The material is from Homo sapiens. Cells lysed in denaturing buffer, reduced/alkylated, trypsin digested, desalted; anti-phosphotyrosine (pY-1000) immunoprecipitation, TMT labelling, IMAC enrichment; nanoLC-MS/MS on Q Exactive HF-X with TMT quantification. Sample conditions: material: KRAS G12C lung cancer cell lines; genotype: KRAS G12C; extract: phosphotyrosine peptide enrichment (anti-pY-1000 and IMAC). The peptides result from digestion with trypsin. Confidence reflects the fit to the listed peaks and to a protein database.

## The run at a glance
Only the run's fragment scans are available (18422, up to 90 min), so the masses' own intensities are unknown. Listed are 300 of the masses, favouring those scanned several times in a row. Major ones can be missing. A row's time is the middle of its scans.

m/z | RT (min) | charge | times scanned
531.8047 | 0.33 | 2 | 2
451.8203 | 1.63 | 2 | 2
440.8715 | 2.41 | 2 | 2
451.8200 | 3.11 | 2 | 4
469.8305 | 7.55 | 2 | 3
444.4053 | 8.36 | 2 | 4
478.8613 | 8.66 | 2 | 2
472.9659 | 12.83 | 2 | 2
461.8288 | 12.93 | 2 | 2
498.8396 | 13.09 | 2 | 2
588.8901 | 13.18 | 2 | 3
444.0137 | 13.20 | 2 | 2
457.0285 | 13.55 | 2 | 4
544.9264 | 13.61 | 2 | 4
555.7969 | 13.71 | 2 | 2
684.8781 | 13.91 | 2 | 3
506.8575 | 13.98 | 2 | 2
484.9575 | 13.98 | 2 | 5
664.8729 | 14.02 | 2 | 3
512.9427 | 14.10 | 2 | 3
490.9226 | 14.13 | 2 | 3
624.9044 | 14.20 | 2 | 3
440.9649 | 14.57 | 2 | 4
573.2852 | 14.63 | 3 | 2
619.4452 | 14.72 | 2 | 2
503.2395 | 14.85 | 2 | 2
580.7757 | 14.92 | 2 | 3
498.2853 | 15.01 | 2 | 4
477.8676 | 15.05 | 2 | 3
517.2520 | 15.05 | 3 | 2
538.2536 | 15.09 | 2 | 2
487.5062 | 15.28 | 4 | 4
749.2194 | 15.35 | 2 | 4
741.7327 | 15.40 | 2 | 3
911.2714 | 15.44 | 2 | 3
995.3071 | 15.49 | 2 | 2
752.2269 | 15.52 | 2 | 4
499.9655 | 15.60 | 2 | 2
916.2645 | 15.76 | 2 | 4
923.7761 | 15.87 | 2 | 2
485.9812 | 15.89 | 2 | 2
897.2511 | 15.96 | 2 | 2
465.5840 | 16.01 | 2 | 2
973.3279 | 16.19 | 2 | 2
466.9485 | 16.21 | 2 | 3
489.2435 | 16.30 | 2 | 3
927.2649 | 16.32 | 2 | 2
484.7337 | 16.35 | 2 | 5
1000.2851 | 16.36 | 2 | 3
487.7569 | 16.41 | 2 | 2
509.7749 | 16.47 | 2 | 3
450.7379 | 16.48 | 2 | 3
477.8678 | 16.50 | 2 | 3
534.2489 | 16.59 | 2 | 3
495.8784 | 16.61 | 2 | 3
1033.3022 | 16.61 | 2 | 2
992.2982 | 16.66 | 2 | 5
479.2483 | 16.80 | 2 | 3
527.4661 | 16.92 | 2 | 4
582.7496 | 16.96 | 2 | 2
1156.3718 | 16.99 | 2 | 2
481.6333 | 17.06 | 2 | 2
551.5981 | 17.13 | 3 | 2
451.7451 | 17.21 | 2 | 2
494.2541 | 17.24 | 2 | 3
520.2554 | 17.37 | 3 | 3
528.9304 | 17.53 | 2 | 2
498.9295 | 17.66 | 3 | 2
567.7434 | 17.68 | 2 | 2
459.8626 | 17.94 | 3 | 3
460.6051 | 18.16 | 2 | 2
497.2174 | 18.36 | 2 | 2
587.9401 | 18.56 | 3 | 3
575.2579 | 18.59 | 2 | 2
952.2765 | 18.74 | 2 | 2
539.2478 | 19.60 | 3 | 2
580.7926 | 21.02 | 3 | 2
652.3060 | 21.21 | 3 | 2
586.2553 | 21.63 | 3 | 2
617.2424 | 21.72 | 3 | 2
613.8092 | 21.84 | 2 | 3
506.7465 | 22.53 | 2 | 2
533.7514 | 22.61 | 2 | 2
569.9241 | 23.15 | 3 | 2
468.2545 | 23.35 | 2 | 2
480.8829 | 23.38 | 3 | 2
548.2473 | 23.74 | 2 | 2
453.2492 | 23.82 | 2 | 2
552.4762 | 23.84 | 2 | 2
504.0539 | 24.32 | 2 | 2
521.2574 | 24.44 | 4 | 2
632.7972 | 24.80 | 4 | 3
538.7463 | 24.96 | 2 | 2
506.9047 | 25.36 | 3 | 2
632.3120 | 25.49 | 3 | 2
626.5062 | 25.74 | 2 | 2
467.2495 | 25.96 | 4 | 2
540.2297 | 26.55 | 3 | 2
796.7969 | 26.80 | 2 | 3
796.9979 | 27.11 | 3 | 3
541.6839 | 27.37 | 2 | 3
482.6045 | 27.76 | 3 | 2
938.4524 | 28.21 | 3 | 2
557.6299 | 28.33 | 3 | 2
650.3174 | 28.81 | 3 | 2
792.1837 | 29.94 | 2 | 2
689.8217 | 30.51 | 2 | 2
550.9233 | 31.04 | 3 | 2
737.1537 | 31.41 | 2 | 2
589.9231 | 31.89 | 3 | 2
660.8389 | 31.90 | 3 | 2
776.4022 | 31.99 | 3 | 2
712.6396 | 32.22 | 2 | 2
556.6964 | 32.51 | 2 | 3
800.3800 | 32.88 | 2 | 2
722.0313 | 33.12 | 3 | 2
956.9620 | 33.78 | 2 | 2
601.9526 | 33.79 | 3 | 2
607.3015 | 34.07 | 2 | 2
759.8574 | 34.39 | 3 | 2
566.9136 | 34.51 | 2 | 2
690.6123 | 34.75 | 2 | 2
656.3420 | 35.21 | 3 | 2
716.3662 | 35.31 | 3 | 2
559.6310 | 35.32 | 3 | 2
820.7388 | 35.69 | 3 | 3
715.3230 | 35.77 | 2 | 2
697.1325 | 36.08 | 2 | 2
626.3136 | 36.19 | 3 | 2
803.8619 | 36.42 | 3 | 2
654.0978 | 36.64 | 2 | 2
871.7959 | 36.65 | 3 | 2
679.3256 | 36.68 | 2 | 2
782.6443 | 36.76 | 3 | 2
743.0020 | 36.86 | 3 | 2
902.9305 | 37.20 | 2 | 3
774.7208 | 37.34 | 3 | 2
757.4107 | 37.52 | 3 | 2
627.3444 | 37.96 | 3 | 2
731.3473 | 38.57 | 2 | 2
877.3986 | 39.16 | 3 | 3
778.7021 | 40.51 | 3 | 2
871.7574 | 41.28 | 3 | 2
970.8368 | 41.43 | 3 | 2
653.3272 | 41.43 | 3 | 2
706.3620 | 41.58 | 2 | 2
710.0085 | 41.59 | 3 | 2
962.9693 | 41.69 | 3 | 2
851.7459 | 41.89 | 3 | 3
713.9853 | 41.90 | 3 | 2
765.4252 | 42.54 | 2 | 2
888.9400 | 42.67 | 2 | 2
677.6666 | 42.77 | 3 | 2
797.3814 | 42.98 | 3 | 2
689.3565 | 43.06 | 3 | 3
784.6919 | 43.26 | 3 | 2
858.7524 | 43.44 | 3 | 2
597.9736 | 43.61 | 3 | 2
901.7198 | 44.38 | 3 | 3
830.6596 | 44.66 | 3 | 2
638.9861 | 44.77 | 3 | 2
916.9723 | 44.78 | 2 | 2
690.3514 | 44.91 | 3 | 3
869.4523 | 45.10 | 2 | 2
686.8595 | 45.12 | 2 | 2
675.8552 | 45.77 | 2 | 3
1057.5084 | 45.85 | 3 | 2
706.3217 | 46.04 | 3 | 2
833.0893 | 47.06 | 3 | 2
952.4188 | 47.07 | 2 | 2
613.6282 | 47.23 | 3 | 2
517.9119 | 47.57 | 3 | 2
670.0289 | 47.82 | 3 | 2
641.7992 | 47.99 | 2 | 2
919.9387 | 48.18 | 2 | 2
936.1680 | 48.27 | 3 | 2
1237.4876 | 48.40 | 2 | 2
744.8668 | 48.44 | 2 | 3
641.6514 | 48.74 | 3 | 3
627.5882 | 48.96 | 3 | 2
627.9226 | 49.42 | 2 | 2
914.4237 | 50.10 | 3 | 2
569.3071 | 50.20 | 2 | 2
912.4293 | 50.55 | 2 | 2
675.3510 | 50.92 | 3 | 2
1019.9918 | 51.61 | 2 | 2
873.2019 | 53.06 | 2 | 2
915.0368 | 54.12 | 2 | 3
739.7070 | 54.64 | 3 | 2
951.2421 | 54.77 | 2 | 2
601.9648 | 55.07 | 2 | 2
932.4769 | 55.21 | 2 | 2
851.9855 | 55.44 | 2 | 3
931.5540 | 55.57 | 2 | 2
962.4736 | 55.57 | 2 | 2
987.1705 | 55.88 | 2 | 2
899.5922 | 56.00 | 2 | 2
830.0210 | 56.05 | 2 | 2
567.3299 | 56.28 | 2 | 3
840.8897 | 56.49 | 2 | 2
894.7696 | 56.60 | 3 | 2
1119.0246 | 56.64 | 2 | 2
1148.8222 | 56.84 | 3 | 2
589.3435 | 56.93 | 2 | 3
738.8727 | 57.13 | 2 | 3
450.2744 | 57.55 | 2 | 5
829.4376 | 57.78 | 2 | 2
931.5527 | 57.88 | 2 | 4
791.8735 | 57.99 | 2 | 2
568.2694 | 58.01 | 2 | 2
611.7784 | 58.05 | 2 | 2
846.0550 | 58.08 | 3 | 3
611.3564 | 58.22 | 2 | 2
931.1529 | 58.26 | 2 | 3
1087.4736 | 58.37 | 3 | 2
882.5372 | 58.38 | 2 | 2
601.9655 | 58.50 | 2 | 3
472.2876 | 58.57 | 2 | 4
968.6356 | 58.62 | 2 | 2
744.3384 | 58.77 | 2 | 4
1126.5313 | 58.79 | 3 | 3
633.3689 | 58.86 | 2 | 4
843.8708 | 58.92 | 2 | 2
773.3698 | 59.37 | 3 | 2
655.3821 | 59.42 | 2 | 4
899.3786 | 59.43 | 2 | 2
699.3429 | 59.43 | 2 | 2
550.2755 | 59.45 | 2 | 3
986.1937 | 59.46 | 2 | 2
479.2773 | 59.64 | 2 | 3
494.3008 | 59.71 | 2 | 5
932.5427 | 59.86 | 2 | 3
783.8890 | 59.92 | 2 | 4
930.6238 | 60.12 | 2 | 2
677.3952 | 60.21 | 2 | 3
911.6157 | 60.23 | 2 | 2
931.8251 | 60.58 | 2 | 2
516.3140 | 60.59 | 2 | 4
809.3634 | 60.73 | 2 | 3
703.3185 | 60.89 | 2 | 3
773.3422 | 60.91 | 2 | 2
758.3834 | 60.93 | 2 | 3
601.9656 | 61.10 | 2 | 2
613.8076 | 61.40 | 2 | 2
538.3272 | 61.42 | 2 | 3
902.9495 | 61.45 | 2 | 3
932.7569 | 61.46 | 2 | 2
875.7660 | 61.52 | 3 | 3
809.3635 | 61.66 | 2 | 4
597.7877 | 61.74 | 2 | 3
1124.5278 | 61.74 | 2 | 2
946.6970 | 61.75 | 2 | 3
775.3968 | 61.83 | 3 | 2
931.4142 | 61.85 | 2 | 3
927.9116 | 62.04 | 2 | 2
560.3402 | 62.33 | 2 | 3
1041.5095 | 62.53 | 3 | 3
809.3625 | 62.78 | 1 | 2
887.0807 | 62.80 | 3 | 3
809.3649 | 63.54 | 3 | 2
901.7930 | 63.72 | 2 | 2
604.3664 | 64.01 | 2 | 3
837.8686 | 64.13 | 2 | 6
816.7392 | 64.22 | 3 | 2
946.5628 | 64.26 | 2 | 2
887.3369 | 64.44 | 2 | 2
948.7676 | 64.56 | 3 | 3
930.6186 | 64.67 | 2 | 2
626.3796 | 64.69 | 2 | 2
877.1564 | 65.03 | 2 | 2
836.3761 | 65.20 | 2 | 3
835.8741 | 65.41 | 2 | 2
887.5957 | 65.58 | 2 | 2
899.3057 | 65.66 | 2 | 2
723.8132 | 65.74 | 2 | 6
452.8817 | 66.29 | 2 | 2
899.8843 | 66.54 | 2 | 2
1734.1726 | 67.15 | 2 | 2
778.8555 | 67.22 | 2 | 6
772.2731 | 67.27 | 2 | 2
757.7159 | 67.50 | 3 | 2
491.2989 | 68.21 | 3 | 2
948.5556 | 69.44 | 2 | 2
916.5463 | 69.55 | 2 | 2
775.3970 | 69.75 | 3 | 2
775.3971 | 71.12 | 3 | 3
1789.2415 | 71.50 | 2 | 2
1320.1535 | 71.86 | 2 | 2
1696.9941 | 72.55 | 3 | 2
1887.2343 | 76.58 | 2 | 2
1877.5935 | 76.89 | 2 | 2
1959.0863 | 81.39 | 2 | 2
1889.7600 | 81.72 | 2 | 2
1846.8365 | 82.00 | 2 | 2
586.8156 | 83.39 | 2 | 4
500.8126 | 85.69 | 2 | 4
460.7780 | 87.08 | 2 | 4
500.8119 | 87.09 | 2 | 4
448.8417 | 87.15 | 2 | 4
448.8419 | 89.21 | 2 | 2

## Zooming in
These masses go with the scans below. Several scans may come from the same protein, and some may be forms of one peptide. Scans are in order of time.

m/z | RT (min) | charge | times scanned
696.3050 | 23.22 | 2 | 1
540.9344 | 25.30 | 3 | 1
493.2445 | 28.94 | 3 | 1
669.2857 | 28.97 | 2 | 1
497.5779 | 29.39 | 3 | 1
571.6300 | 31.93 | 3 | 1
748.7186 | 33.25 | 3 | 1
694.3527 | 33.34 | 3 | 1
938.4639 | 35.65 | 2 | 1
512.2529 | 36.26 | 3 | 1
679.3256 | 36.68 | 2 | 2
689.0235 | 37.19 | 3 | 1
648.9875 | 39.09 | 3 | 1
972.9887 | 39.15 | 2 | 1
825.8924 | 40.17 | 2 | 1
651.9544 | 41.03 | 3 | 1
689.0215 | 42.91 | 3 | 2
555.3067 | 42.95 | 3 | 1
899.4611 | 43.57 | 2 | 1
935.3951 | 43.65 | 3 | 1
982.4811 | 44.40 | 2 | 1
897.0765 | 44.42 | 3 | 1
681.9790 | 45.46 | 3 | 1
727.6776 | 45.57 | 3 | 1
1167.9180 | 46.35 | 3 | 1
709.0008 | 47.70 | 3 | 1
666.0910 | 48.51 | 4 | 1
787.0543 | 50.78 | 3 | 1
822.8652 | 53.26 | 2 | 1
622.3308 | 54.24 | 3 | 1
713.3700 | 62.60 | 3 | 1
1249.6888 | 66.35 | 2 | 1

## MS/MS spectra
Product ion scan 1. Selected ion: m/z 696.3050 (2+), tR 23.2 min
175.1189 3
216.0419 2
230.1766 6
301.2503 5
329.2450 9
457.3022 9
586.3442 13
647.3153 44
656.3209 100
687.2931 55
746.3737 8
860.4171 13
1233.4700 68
Peak assignments: 175.12 is y1, 329.25 is b1, 457.30 is b2, 586.34 is b3, 746.37 is b4, 860.42 is b5, 301.25 is a1, 647.32 is precursor-H3PO4++, 687.29 is precursor-H2O++, 216.04 is immonium Y(ph)
Top hit: (tmt)-VQEC(cam)NY(ph)NR 99%
Protein: Plakophilin-4 (PKP4, Q99569)

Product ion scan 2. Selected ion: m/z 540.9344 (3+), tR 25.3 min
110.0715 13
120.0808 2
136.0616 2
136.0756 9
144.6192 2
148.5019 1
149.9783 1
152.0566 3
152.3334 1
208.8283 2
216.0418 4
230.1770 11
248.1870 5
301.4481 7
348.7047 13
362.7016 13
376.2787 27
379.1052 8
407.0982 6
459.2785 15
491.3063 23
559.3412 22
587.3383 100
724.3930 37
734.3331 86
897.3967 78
Peak assignments: 376.28 is y1, 491.31 is y2, 734.33 is y3, 897.40 is y4, 459.28 is b2, 587.34 is b3, 724.39 is b4, 362.70 is b4++, 559.34 is a3, 110.07 is immonium H, 136.08 is immonium Y, 216.04 is immonium Y(ph)
Top hit: (tmt)-TQQHYY(ph)DK(tmt) 98%
Protein: Glycogen phosphorylase, liver form (PYGL, P06737)

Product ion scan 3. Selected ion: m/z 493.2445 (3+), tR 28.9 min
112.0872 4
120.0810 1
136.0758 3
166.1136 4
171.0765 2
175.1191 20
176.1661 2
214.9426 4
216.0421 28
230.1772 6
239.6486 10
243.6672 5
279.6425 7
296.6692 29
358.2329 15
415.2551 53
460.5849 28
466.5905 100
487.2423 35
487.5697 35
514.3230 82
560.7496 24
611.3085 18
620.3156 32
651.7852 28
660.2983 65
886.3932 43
Peak assignments: 175.12 is y1, 166.11 is y2++, 239.65 is y3++, 296.67 is y4++, 560.75 is y8++, 358.23 is b1, 415.26 is b2, 514.32 is b3, 886.39 is b5, 460.58 is precursor-H3PO4+++, 487.24 is precursor-H2O+++, 487.57 is precursor-NH3+++, 112.09 is immonium R-NH3, 120.08 is immonium F, 136.08 is immonium Y, 216.04 is immonium Y(ph)
Top hit: (tmt)-QGVY(ph)ENFRR 99%
Protein: Rho guanine nucleotide exchange factor TIAM1 (TIAM1, Q13009)

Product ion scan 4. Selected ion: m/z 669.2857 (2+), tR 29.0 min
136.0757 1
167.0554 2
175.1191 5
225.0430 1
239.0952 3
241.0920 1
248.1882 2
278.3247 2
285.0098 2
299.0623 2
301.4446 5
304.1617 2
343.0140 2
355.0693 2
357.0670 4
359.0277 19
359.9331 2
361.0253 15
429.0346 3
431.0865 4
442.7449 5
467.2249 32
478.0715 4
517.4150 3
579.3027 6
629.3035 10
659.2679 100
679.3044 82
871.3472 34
Peak assignments: 175.12 is y1, 304.16 is y2, 467.22 is y3, 679.30 is y5, 659.27 is b3, 871.35 is b5, 136.08 is immonium Y
Top hit: (tmt)-AY(ph)DPDYER 95%
Protein: Tight junction protein 2 (TJP2, Q9UDY2)

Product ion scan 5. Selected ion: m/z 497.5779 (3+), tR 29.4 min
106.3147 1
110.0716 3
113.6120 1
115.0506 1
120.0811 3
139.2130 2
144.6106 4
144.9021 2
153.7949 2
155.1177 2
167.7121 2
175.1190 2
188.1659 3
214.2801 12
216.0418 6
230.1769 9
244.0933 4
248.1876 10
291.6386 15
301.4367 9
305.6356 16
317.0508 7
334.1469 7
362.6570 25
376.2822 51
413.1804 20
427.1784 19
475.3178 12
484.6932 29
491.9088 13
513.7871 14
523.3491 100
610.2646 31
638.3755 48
Peak assignments: 376.28 is y1, 523.35 is y2, 638.38 is y3, 610.26 is b2, 305.64 is b2++, 334.15 is b3++, 362.66 is b4++, 427.18 is b5++, 484.69 is b6++, 115.05 is int(GG), 244.09 is int(GGE), 110.07 is immonium H, 120.08 is immonium F, 216.04 is immonium Y(ph)
Top hit: (tmt)-Y(ph)HGGEDFK(tmt) 95%
Protein: Claudin-10 (CLDN10, P78369)

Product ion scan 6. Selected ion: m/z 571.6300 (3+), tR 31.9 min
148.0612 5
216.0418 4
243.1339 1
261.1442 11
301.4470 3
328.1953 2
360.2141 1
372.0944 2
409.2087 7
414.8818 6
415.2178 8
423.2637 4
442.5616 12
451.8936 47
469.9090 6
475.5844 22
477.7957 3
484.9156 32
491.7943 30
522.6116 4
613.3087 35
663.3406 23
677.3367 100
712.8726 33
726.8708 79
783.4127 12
Peak assignments: 148.06 is y1, 261.14 is y2, 360.21 is y3, 423.26 is b3++, 491.79 is b4++, 613.31 is b5++, 677.34 is b6++, 726.87 is b7++, 783.41 is b8++, 243.13 is y2-H2O, 372.09 is int(Y(ph)Q), 216.04 is immonium Y(ph)
Top hit: (tmt)-EK(tmt)EHY(ph)QVLE 99%
Protein: Kinectin (KTN1, Q86UP2)

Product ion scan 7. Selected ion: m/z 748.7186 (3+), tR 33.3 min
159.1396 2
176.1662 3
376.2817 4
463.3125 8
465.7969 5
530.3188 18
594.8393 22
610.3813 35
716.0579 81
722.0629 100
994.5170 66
Peak assignments: 376.28 is y1, 463.31 is y2, 610.38 is y3, 465.80 is b4++, 530.32 is b5++, 594.84 is b6++
Top hit: (tmt)-TQNK(tmt)EESY(ph)DFSK(tmt) picked at isotope +1 85% / (tmt)-TQNK(tmt)EES(ph)YDFSK(tmt) picked at isotope +1 5%
The peaks do not settle the modification site.
Protein: Tight junction protein 2 (TJP2, Q9UDY2)

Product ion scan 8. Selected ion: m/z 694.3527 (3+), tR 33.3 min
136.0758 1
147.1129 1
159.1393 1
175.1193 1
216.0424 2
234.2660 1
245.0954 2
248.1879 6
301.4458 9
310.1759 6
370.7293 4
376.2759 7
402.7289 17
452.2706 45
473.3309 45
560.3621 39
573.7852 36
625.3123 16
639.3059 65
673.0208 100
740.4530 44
Peak assignments: 376.28 is y1, 473.33 is y2, 560.36 is y3, 402.73 is y5++, 452.27 is b5++, 573.79 is b6++, 639.31 is b7++, 740.45 is y5-CH4SO, 370.73 is y5-CH4SO++, 673.02 is precursor-CH4SO+++, 245.10 is int(PM(ox)), 136.08 is immonium Y, 216.04 is immonium Y(ph)
Top hit: (tmt)-K(tmt)GSGDY(ph)MPM(ox)SPK(tmt) 98%
Protein: Insulin receptor substrate 1 (IRS1, P35568)

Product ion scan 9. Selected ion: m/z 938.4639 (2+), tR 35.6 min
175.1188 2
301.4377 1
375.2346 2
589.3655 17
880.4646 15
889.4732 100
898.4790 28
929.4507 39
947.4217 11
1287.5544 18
Peak assignments: 175.12 is y1, 375.23 is y3, 589.37 is y5, 947.42 is y7, 1287.55 is b10, 889.47 is precursor-H3PO4++, 929.45 is precursor-H2O++
Top hit: (tmt)-GGVGSRADY(ph)DTLSLR 90%
Protein: Plakophilin-3 (PKP3, Q9Y446)

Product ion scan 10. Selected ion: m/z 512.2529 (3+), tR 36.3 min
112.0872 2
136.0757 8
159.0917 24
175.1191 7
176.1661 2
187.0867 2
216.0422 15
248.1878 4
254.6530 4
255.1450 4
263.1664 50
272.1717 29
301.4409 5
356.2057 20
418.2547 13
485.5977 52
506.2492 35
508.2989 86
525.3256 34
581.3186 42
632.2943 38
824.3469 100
Peak assignments: 175.12 is y1, 272.17 is y2, 525.33 is y4, 263.17 is y4++, 356.21 is y5++, 418.25 is b2, 581.32 is b3, 824.35 is b4, 632.29 is b7++, 255.15 is y2-NH3, 508.30 is y4-NH3, 254.65 is y4-NH3++, 506.25 is precursor-H2O+++, 112.09 is immonium R-NH3, 136.08 is immonium Y, 159.09 is immonium W, 216.04 is immonium Y(ph)
Top hit: (tmt)-STYY(ph)WPRPR 85% / (tmt)-STY(ph)YWPRPR 10%
The peaks do not settle the modification site.
Protein: G antigen 12G (GAGE12G, P0CL81) (or a close relative)

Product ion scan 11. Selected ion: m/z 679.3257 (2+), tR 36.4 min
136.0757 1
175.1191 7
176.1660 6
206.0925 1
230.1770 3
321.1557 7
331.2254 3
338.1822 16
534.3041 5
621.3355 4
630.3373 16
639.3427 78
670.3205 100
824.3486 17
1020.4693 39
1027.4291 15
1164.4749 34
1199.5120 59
Peak assignments: 175.12 is y1, 338.18 is y2, 534.30 is y4, 621.34 is y5, 1027.43 is y7, 824.35 is b4, 1020.47 is b6, 321.16 is y2-NH3, 630.34 is precursor-H3PO4++, 670.32 is precursor-H2O++, 136.08 is immonium Y
Top hit: (tmt)-TY(ph)YSPVYR 60% / (tmt)-TYY(ph)SPVYR 40%
The peaks do not settle the modification site.
Protein: Plakophilin-4 (PKP4, Q99569)

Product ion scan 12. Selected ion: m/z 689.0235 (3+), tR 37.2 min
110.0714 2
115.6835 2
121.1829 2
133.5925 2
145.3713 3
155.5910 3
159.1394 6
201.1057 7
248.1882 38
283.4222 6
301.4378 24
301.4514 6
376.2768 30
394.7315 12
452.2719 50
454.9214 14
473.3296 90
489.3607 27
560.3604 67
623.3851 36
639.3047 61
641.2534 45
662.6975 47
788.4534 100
Compared with scan 8, the neutral mass is about 15.99 Da lighter. The peaks in common include that scan's b5++, b7++, y1, y2 and y3. Moved by the same mass, divided by the ion's charge: scan 8's y5++ to 394.73.
Peak assignments: 376.28 is y1, 473.33 is y2, 560.36 is y3, 788.45 is y5, 394.73 is y5++, 452.27 is b5++, 639.30 is b7++
Top hit: (tmt)-K(tmt)GSGDY(ph)MPMSPK(tmt) 90%
Protein: Insulin receptor substrate 1 (IRS1, P35568)

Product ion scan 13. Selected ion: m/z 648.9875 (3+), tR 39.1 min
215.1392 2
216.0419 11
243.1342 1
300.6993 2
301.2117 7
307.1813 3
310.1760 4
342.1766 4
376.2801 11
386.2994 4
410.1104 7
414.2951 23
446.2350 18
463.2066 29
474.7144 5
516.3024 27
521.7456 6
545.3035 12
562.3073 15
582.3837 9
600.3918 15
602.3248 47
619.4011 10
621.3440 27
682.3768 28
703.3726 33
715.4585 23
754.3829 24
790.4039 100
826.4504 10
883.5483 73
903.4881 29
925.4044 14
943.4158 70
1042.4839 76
Peak assignments: 446.24 is y4, 545.30 is y5, 602.32 is y6, 703.37 is y7, 790.40 is y8, 903.49 is y9, 516.30 is b3, 943.42 is b6, 1042.48 is b7, 342.18 is y3-NH3, 682.38 is b5-H2O, 925.40 is b6-H2O, 216.04 is immonium Y(ph)
Top hit: (tmt)-AQSPSY(ph)VISTGVSPSR 85%
Protein: Plakophilin-4 (PKP4, Q99569)

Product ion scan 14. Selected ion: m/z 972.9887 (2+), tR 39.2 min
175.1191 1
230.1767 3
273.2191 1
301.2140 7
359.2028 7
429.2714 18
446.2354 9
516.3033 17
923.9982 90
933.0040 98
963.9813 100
Peak assignments: 175.12 is y1, 359.20 is y3, 446.24 is y4, 429.27 is b2, 516.30 is b3, 924.00 is precursor-H3PO4++, 963.98 is precursor-H2O++
Top hit: (tmt)-AQSPSY(ph)VISTGVSPSR 70% / (tmt)-AQSPS(ph)YVISTGVSPSR 10%
The peaks do not settle the modification site.
Protein: Plakophilin-4 (PKP4, Q99569), if the peptide is right

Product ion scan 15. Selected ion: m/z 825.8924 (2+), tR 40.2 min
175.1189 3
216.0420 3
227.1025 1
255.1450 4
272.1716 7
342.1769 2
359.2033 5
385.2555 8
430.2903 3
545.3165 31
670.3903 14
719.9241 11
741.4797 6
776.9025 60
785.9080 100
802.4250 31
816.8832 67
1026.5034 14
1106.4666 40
Peak assignments: 175.12 is y1, 272.17 is y2, 359.20 is y3, 1106.47 is y9, 430.29 is b2, 545.32 is b3, 255.15 is y2-NH3, 342.18 is y3-NH3, 776.90 is precursor-H3PO4++, 816.88 is precursor-H2O++, 216.04 is immonium Y(ph)
Top hit: (tmt)-SLDNGGY(ph)YISPR 60% / (tmt)-SLDNGGYY(ph)ISPR 25%
The peaks do not settle the modification site.
Protein: Tyrosine-protein kinase Lyn (LYN, P07948)

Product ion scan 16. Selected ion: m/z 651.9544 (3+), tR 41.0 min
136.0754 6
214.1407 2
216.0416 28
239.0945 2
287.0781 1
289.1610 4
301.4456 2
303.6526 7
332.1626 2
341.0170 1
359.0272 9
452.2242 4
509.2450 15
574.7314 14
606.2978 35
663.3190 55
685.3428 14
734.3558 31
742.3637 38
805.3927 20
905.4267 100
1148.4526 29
Peak assignments: 289.16 is y3, 452.22 is y4, 509.25 is y5, 606.30 is y6, 303.65 is y6++, 663.32 is y7, 332.16 is y7++, 734.36 is y8, 805.39 is y9, 685.34 is b3, 742.36 is b4, 905.43 is b5, 1148.45 is b6, 136.08 is immonium Y, 216.04 is immonium Y(ph)
Top hit: (tmt)-YYEGYY(ph)AAGPGYGGR picked at isotope +1 95%
Protein: Lipoma-preferred partner (LPP, Q93052)

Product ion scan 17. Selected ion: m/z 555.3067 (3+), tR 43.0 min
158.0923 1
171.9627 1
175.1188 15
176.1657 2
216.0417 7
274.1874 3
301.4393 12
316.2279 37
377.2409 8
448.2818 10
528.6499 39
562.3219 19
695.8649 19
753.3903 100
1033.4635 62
Peak assignments: 175.12 is y1, 274.19 is y2, 316.23 is y3++, 377.24 is b1, 448.28 is b2, 562.32 is b3, 1033.46 is b6, 695.86 is b7++, 158.09 is y1-NH3, 216.04 is immonium Y(ph)
Top hit: (tmt)-FANY(ph)IDK(tmt)VR 99%
Protein: Vimentin (VIM, P08670)

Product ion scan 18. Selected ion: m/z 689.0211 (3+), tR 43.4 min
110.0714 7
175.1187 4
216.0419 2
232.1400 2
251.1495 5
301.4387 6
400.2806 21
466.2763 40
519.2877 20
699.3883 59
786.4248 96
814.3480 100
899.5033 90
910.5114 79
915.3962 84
Peak assignments: 175.12 is y1, 232.14 is y2, 814.35 is y6, 915.40 is y7, 786.42 is b6, 899.50 is b7, 251.15 is int(LH), 110.07 is immonium H, 216.04 is immonium Y(ph)
Top hit: (tmt)-SAVSPDLHITPIY(ph)EGR picked at isotope +1 90%
Protein: Plakophilin-4 (PKP4, Q99569)

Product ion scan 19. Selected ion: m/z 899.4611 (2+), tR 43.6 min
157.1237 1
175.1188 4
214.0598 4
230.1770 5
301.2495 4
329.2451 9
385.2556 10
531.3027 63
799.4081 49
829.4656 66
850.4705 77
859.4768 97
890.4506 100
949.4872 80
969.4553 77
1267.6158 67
Peak assignments: 175.12 is y1, 969.46 is y7, 1267.62 is y10, 329.25 is b1, 531.30 is b3, 829.47 is b6, 301.25 is a1, 850.47 is precursor-H3PO4++, 890.45 is precursor-H2O++
Top hit: (tmt)-VSDAVQPNNY(ph)LIR 90%
Protein: Plakophilin-4 (PKP4, Q99569)

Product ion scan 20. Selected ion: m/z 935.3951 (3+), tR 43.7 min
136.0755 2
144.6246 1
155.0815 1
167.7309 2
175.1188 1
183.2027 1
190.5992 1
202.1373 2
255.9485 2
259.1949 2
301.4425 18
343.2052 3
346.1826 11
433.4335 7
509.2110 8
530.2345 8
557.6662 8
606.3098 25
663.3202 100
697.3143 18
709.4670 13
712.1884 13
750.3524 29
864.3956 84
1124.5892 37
Peak assignments: 175.12 is y1, 346.18 is y4, 750.35 is y8, 864.40 is y10, 697.31 is y16++, 606.31 is b4, 259.19 is a1, 155.08 is int(GP), 530.23 is int(PGGGNF), 136.08 is immonium Y
Top hit: (tmt)-GFGDGY(ph)NGYGGGPGGGNFGGSPGYGGGR 50% / (tmt)-GFGDGYNGY(ph)GGGPGGGNFGGSPGYGGGR 35%
The peaks do not settle the modification site.
Protein: Heterogeneous nuclear ribonucleoproteins A2/B1 (HNRNPA2B1, P22626)

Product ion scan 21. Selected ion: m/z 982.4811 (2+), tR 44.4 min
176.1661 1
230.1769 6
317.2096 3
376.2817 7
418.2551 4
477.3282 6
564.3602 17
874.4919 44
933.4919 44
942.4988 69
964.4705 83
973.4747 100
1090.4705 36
Peak assignments: 376.28 is y1, 477.33 is y2, 564.36 is y3, 874.49 is y5, 317.21 is b1, 418.26 is b2, 1090.47 is b7, 933.49 is precursor-H3PO4++, 973.47 is precursor-H2O++
Top hit: (tmt)-STTNY(ph)VDFYSTK(tmt) 90%
Protein: Plakophilin-4 (PKP4, Q99569)

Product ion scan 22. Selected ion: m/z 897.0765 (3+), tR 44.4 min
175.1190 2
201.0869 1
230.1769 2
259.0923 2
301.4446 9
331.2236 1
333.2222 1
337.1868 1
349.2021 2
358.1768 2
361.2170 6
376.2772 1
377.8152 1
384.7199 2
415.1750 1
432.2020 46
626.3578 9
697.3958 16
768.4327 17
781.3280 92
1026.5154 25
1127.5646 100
Peak assignments: 175.12 is y1, 432.20 is y3, 781.33 is y12++, 361.22 is b1, 626.36 is b4, 697.40 is b5, 768.43 is b6, 1026.52 is b8, 1127.56 is b9, 415.18 is y3-NH3, 333.22 is a1, 201.09 is int(AE), 259.09 is int(EE), 337.19 is int(PPAA)
Top hit: (tmt)-MPPAAAEETPPY(ph)SNYNTLPC(cam)R picked at isotope +1 45% / (tmt)-MPPAAAEETPPYSNY(ph)NTLPC(cam)R picked at isotope +1 40%
The peaks do not settle the modification site.
Protein: Rho guanine nucleotide exchange factor TIAM1 (TIAM1, Q13009)

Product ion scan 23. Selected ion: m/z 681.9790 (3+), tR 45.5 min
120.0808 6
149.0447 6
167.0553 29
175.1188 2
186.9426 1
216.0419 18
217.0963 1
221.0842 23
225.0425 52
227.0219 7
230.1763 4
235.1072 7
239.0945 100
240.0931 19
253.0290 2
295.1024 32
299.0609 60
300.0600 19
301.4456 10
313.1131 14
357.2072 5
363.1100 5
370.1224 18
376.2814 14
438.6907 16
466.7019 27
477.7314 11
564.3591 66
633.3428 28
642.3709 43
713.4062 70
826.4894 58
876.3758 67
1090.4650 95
Compared with scan 21, this peptide measures about 79.97 Da heavier. Shared peaks include scan 21's b7, y1 and y3.
Peak assignments: 376.28 is y1, 564.36 is y3, 477.73 is y5++, 633.34 is b4, 876.38 is b5, 1090.47 is b7, 120.08 is immonium F, 216.04 is immonium Y(ph)
Top hit: (tmt)-STTNY(ph)VDFY(ph)STK(tmt) 90%
Protein: Plakophilin-4 (PKP4, Q99569)

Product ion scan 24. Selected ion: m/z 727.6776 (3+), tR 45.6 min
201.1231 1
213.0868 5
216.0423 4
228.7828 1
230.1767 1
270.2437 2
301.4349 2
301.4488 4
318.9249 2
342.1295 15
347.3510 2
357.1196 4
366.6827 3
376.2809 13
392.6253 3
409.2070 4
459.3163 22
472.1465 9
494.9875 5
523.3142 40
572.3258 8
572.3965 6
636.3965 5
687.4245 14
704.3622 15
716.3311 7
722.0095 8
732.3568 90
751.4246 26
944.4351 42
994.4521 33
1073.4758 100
Peak assignments: 376.28 is y1, 523.31 is y2, 636.40 is y3, 751.42 is y4, 994.45 is y5, 572.33 is b3, 732.36 is b4, 944.44 is b6, 1073.48 is b7, 459.32 is y2-CH4SO, 572.40 is y3-CH4SO, 687.42 is y4-CH4SO, 716.33 is y9-NH3++, 704.36 is a4, 213.09 is int(PD), 342.13 is int(PDE), 357.12 is int(LY(ph)), 472.15 is int(LY(ph)D), 216.04 is immonium Y(ph)
Top hit: (tmt)-VENC(cam)PDELY(ph)DIM(ox)K(tmt) picked at isotope +1 99%
Protein: Tyrosine-protein kinase Lyn (LYN, P07948)

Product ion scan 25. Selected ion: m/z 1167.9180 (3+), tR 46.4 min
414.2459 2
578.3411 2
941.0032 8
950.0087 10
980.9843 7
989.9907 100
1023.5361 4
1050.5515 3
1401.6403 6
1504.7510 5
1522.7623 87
Peak assignments: 414.25 is y4, 1401.64 is y13, 989.99 is y18++, 1023.54 is b9, 1522.76 is b14, 1050.55 is b19++, 980.98 is y18-H2O++, 1504.75 is b14-H2O, 578.34 is int(PRPLN)
Top hit: (tmt)-TSLGSGFGSPSVTDPRPLNPSAY(ph)SSTTLPAAR picked at isotope +1 10% / (tmt)-TSLGSGFGSPSVTDPRPLNPSAYSS(ph)TTLPAAR picked at isotope +1 10% / (tmt)-TSLGSGFGSPSVTDPRPLNPSAYS(ph)STTLPAAR picked at isotope +1 10% / (tmt)-TSLGSGFGSPSVTDPRPLNPSAYSST(ph)TLPAAR picked at isotope +1 10%
The peaks do not settle the modification site.
Protein: Plakophilin-4 (PKP4, Q99569), if the peptide is right

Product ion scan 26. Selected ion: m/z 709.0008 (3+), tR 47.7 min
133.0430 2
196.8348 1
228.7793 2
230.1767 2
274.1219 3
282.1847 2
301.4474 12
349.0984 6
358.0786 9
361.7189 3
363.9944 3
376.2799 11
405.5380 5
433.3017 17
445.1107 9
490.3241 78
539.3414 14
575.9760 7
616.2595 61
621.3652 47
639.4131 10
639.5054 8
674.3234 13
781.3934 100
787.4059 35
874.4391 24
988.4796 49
Peak assignments: 376.28 is y1, 433.30 is y2, 490.32 is y3, 621.37 is y4, 781.39 is y5, 674.32 is b4, 787.41 is b5, 874.44 is b6, 988.48 is b7, 274.12 is int(IC(cam)), 133.04 is immonium C(cam)
Top hit: (tmt)-GEEELSNY(ph)IC(cam)MGGK(tmt) 99%
Protein: Insulin receptor substrate 1 (IRS1, P35568)

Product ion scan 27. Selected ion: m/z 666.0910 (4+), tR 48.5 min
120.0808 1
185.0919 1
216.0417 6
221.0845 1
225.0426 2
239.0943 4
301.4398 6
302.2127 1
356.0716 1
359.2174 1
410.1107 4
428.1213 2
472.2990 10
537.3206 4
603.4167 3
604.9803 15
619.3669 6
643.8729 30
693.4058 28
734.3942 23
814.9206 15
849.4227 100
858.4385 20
Peak assignments: 603.42 is y3, 302.21 is y3++, 537.32 is y7++, 643.87 is y9++, 693.41 is y10++, 814.92 is y11++, 858.44 is y12++, 604.98 is y13+++, 359.22 is b1, 472.30 is b2, 619.37 is b3, 734.39 is b4, 849.42 is b5, 185.09 is int(PS), 410.11 is int(PSY(ph)-H2O), 428.12 is int(PSY(ph)), 120.08 is immonium F, 216.04 is immonium Y(ph)
Top hit: (tmt)-ELFDDPSY(ph)VNVQNLDK(tmt)AR 85% / (tmt)-ELFDDPS(ph)YVNVQNLDK(tmt)AR 10%
The peaks do not settle the modification site.
Protein: SHC-transforming protein 1 (SHC1, P29353)

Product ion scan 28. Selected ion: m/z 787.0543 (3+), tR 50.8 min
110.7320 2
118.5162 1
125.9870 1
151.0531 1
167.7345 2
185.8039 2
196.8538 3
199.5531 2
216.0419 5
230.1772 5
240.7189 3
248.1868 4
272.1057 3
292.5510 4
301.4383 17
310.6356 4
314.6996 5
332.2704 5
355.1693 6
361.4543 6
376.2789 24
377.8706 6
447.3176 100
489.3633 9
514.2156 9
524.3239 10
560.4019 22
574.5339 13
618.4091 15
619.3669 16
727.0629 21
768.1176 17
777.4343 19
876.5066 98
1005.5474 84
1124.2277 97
Peak assignments: 376.28 is y1, 447.32 is y2, 560.40 is y3, 619.37 is b3, 777.43 is b5, 876.51 is b6, 1005.55 is b7, 216.04 is immonium Y(ph)
Top hit: (tmt)-EIFTGVEY(ph)SSC(cam)DTIAK(tmt) picked at isotope +1 35% / (tmt)-EIFTGVEYSS(ph)C(cam)DTIAK(tmt) picked at isotope +1 20% / (tmt)-EIFTGVEYS(ph)SC(cam)DTIAK(tmt) picked at isotope +1 20% / (tmt)-EIFTGVEYSSC(cam)DT(ph)IAK(tmt) picked at isotope +1 15%
The peaks do not settle the modification site.
Protein: Ephrin type-A receptor 3 (EPHA3, P29320)

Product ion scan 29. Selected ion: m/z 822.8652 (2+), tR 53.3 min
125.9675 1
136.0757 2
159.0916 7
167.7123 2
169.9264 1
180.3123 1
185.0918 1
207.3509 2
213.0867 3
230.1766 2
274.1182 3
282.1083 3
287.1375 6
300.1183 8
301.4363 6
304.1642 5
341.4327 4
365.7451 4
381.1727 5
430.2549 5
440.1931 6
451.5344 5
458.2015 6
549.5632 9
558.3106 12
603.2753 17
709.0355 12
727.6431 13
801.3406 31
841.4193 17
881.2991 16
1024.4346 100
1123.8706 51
Peak assignments: 304.16 is y2, 603.28 is y5, 430.25 is b2, 558.31 is b3, 801.34 is b4, 1024.43 is b7-H2O, 185.09 is int(SP), 213.09 is int(PD), 274.12 is int(SW), 282.11 is int(SPD-H2O), 300.12 is int(SPD), 136.08 is immonium Y, 159.09 is immonium W
Top hit: (tmt)-AEQY(ph)PGSPDSWV 90%
Protein: Plakophilin-4 (PKP4, Q99569)

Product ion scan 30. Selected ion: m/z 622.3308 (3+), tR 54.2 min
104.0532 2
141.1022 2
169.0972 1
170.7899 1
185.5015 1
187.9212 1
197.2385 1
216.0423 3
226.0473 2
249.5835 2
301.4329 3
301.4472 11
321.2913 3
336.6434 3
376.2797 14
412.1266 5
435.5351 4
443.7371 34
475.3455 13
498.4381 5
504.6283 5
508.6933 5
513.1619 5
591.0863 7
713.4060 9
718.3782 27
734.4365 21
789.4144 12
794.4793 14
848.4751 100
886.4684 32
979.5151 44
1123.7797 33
Peak assignments: 376.28 is y1, 475.35 is y2, 718.38 is y3, 789.41 is y4, 886.47 is y5, 443.74 is y5++, 734.44 is b4, 848.48 is b5, 979.52 is b6, 141.10 is int(PA-CO), 169.10 is int(PA), 412.13 is int(PAY(ph)), 104.05 is immonium M, 216.04 is immonium Y(ph)
Top hit: (tmt)-LYDLNMPAY(ph)VK(tmt) 99%
Protein: SH2/SH3 adapter protein NCK1 (NCK1, P16333)

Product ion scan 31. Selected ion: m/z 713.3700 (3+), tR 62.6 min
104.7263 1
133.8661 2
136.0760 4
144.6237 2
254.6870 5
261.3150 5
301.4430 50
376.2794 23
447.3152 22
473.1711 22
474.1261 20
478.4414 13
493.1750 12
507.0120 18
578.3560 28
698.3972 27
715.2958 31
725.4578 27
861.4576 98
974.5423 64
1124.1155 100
Peak assignments: 376.28 is y1, 447.32 is y2, 578.36 is y3, 698.40 is b4, 861.46 is b5, 974.54 is b6, 474.13 is int(TEY(ph)), 136.08 is immonium Y
Top hit: (tmt)-EEPIYIITEY(ph)MAK(tmt) 95%
Protein: Tyrosine-protein kinase Lyn (LYN, P07948)

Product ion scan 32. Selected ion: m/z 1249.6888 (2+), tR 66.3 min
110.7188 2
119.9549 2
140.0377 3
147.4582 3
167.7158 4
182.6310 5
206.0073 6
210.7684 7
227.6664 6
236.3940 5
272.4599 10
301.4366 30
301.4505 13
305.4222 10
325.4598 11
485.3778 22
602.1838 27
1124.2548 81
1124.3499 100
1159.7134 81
Peak assignments: none
Top hit: none found

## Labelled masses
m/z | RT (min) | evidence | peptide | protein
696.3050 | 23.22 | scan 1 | (tmt)-VQEC(cam)NY(ph)NR | PKP4
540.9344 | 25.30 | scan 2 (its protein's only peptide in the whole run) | (tmt)-TQQHYY(ph)DK(tmt) | PYGL (rests on one peptide)
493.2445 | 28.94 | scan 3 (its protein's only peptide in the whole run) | (tmt)-QGVY(ph)ENFRR | TIAM1 (rests on one peptide)
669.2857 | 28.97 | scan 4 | (tmt)-AY(ph)DPDYER | TJP2
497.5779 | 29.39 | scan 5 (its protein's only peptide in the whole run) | (tmt)-Y(ph)HGGEDFK(tmt) | CLDN10 (rests on one peptide)
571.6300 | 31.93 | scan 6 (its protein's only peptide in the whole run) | (tmt)-EK(tmt)EHY(ph)QVLE | KTN1 (rests on one peptide)
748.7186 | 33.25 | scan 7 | (tmt)-TQNK(tmt)EESY(ph)DFSK(tmt) picked at isotope +1 (site uncertain) | TJP2
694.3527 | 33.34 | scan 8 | (tmt)-K(tmt)GSGDY(ph)MPM(ox)SPK(tmt) | IRS1
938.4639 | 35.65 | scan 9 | (tmt)-GGVGSRADY(ph)DTLSLR | PKP3
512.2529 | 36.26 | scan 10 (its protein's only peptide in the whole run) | (tmt)-STYY(ph)WPRPR (site uncertain) | GAGE12G (or a close relative) (rests on one peptide)
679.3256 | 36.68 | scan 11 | (tmt)-TY(ph)YSPVYR (site uncertain) | PKP4
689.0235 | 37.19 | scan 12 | (tmt)-K(tmt)GSGDY(ph)MPMSPK(tmt) | IRS1
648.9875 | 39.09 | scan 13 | (tmt)-AQSPSY(ph)VISTGVSPSR | PKP4
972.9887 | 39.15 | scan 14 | (tmt)-AQSPSY(ph)VISTGVSPSR (uncertain) | PKP4, if the peptide is right
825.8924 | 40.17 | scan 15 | (tmt)-SLDNGGY(ph)YISPR (site uncertain) | LYN
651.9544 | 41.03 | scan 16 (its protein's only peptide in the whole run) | (tmt)-YYEGYY(ph)AAGPGYGGR picked at isotope +1 | LPP (rests on one peptide)
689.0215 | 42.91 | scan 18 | (tmt)-SAVSPDLHITPIY(ph)EGR picked at isotope +1 | PKP4
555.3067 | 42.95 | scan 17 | (tmt)-FANY(ph)IDK(tmt)VR | VIM
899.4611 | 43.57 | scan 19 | (tmt)-VSDAVQPNNY(ph)LIR | PKP4
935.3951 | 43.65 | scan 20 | (tmt)-GFGDGY(ph)NGYGGGPGGGNFGGSPGYGGGR (site uncertain) | HNRNPA2B1
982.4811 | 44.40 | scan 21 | (tmt)-STTNY(ph)VDFYSTK(tmt) | PKP4
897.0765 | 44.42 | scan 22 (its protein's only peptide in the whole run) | (tmt)-MPPAAAEETPPY(ph)SNYNTLPC(cam)R picked at isotope +1 (site uncertain) | TIAM1 (rests on one peptide)
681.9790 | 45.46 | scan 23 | (tmt)-STTNY(ph)VDFY(ph)STK(tmt) | PKP4
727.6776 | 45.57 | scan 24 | (tmt)-VENC(cam)PDELY(ph)DIM(ox)K(tmt) picked at isotope +1 | LYN
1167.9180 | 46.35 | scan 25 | (tmt)-TSLGSGFGSPSVTDPRPLNPSAY(ph)SSTTLPAAR picked at isotope +1 (only a guess) | PKP4, if the peptide is right
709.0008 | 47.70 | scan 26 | (tmt)-GEEELSNY(ph)IC(cam)MGGK(tmt) | IRS1
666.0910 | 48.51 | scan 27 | (tmt)-ELFDDPSY(ph)VNVQNLDK(tmt)AR (site uncertain) | SHC1
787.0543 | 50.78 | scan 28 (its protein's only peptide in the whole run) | (tmt)-EIFTGVEY(ph)SSC(cam)DTIAK(tmt) picked at isotope +1 (site uncertain) | EPHA3 (rests on one peptide)
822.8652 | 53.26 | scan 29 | (tmt)-AEQY(ph)PGSPDSWV | PKP4
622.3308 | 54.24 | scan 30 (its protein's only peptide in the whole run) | (tmt)-LYDLNMPAY(ph)VK(tmt) | NCK1 (rests on one peptide)
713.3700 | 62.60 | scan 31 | (tmt)-EEPIYIITEY(ph)MAK(tmt) | LYN
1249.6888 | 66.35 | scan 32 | unknown | -

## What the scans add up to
- Scans 1, 11, 13, 18, 19, 21, 23 and 29: 7 peptides of Plakophilin-4 (PKP4, Q99569). These scans cover residues 105-117, 219-234, 403-426, 489-496, 1164-1175 and 1181-1192 of its 1192 residues. Scans 14 and 25 may belong here too.
- Scans 3 and 22: 2 peptides of Rho guanine nucleotide exchange factor TIAM1 (TIAM1, Q13009). These scans cover residues 272-292 and 381-389 of its 1591 residues.
- Scans 4 and 7: 2 peptides of Tight junction protein 2 (TJP2, Q9UDY2). These scans cover residues 256-263 and 1000-1011 of its 1190 residues.
- Scans 8, 12 and 26: 2 peptides of Insulin receptor substrate 1 (IRS1, P35568). These scans cover residues 458-471 and 627-638 of its 1242 residues.
- Scans 15, 24 and 31: 3 peptides of Tyrosine-protein kinase Lyn (LYN, P07948). These scans cover residues 187-198, 312-324 and 465-477 of its 512 residues.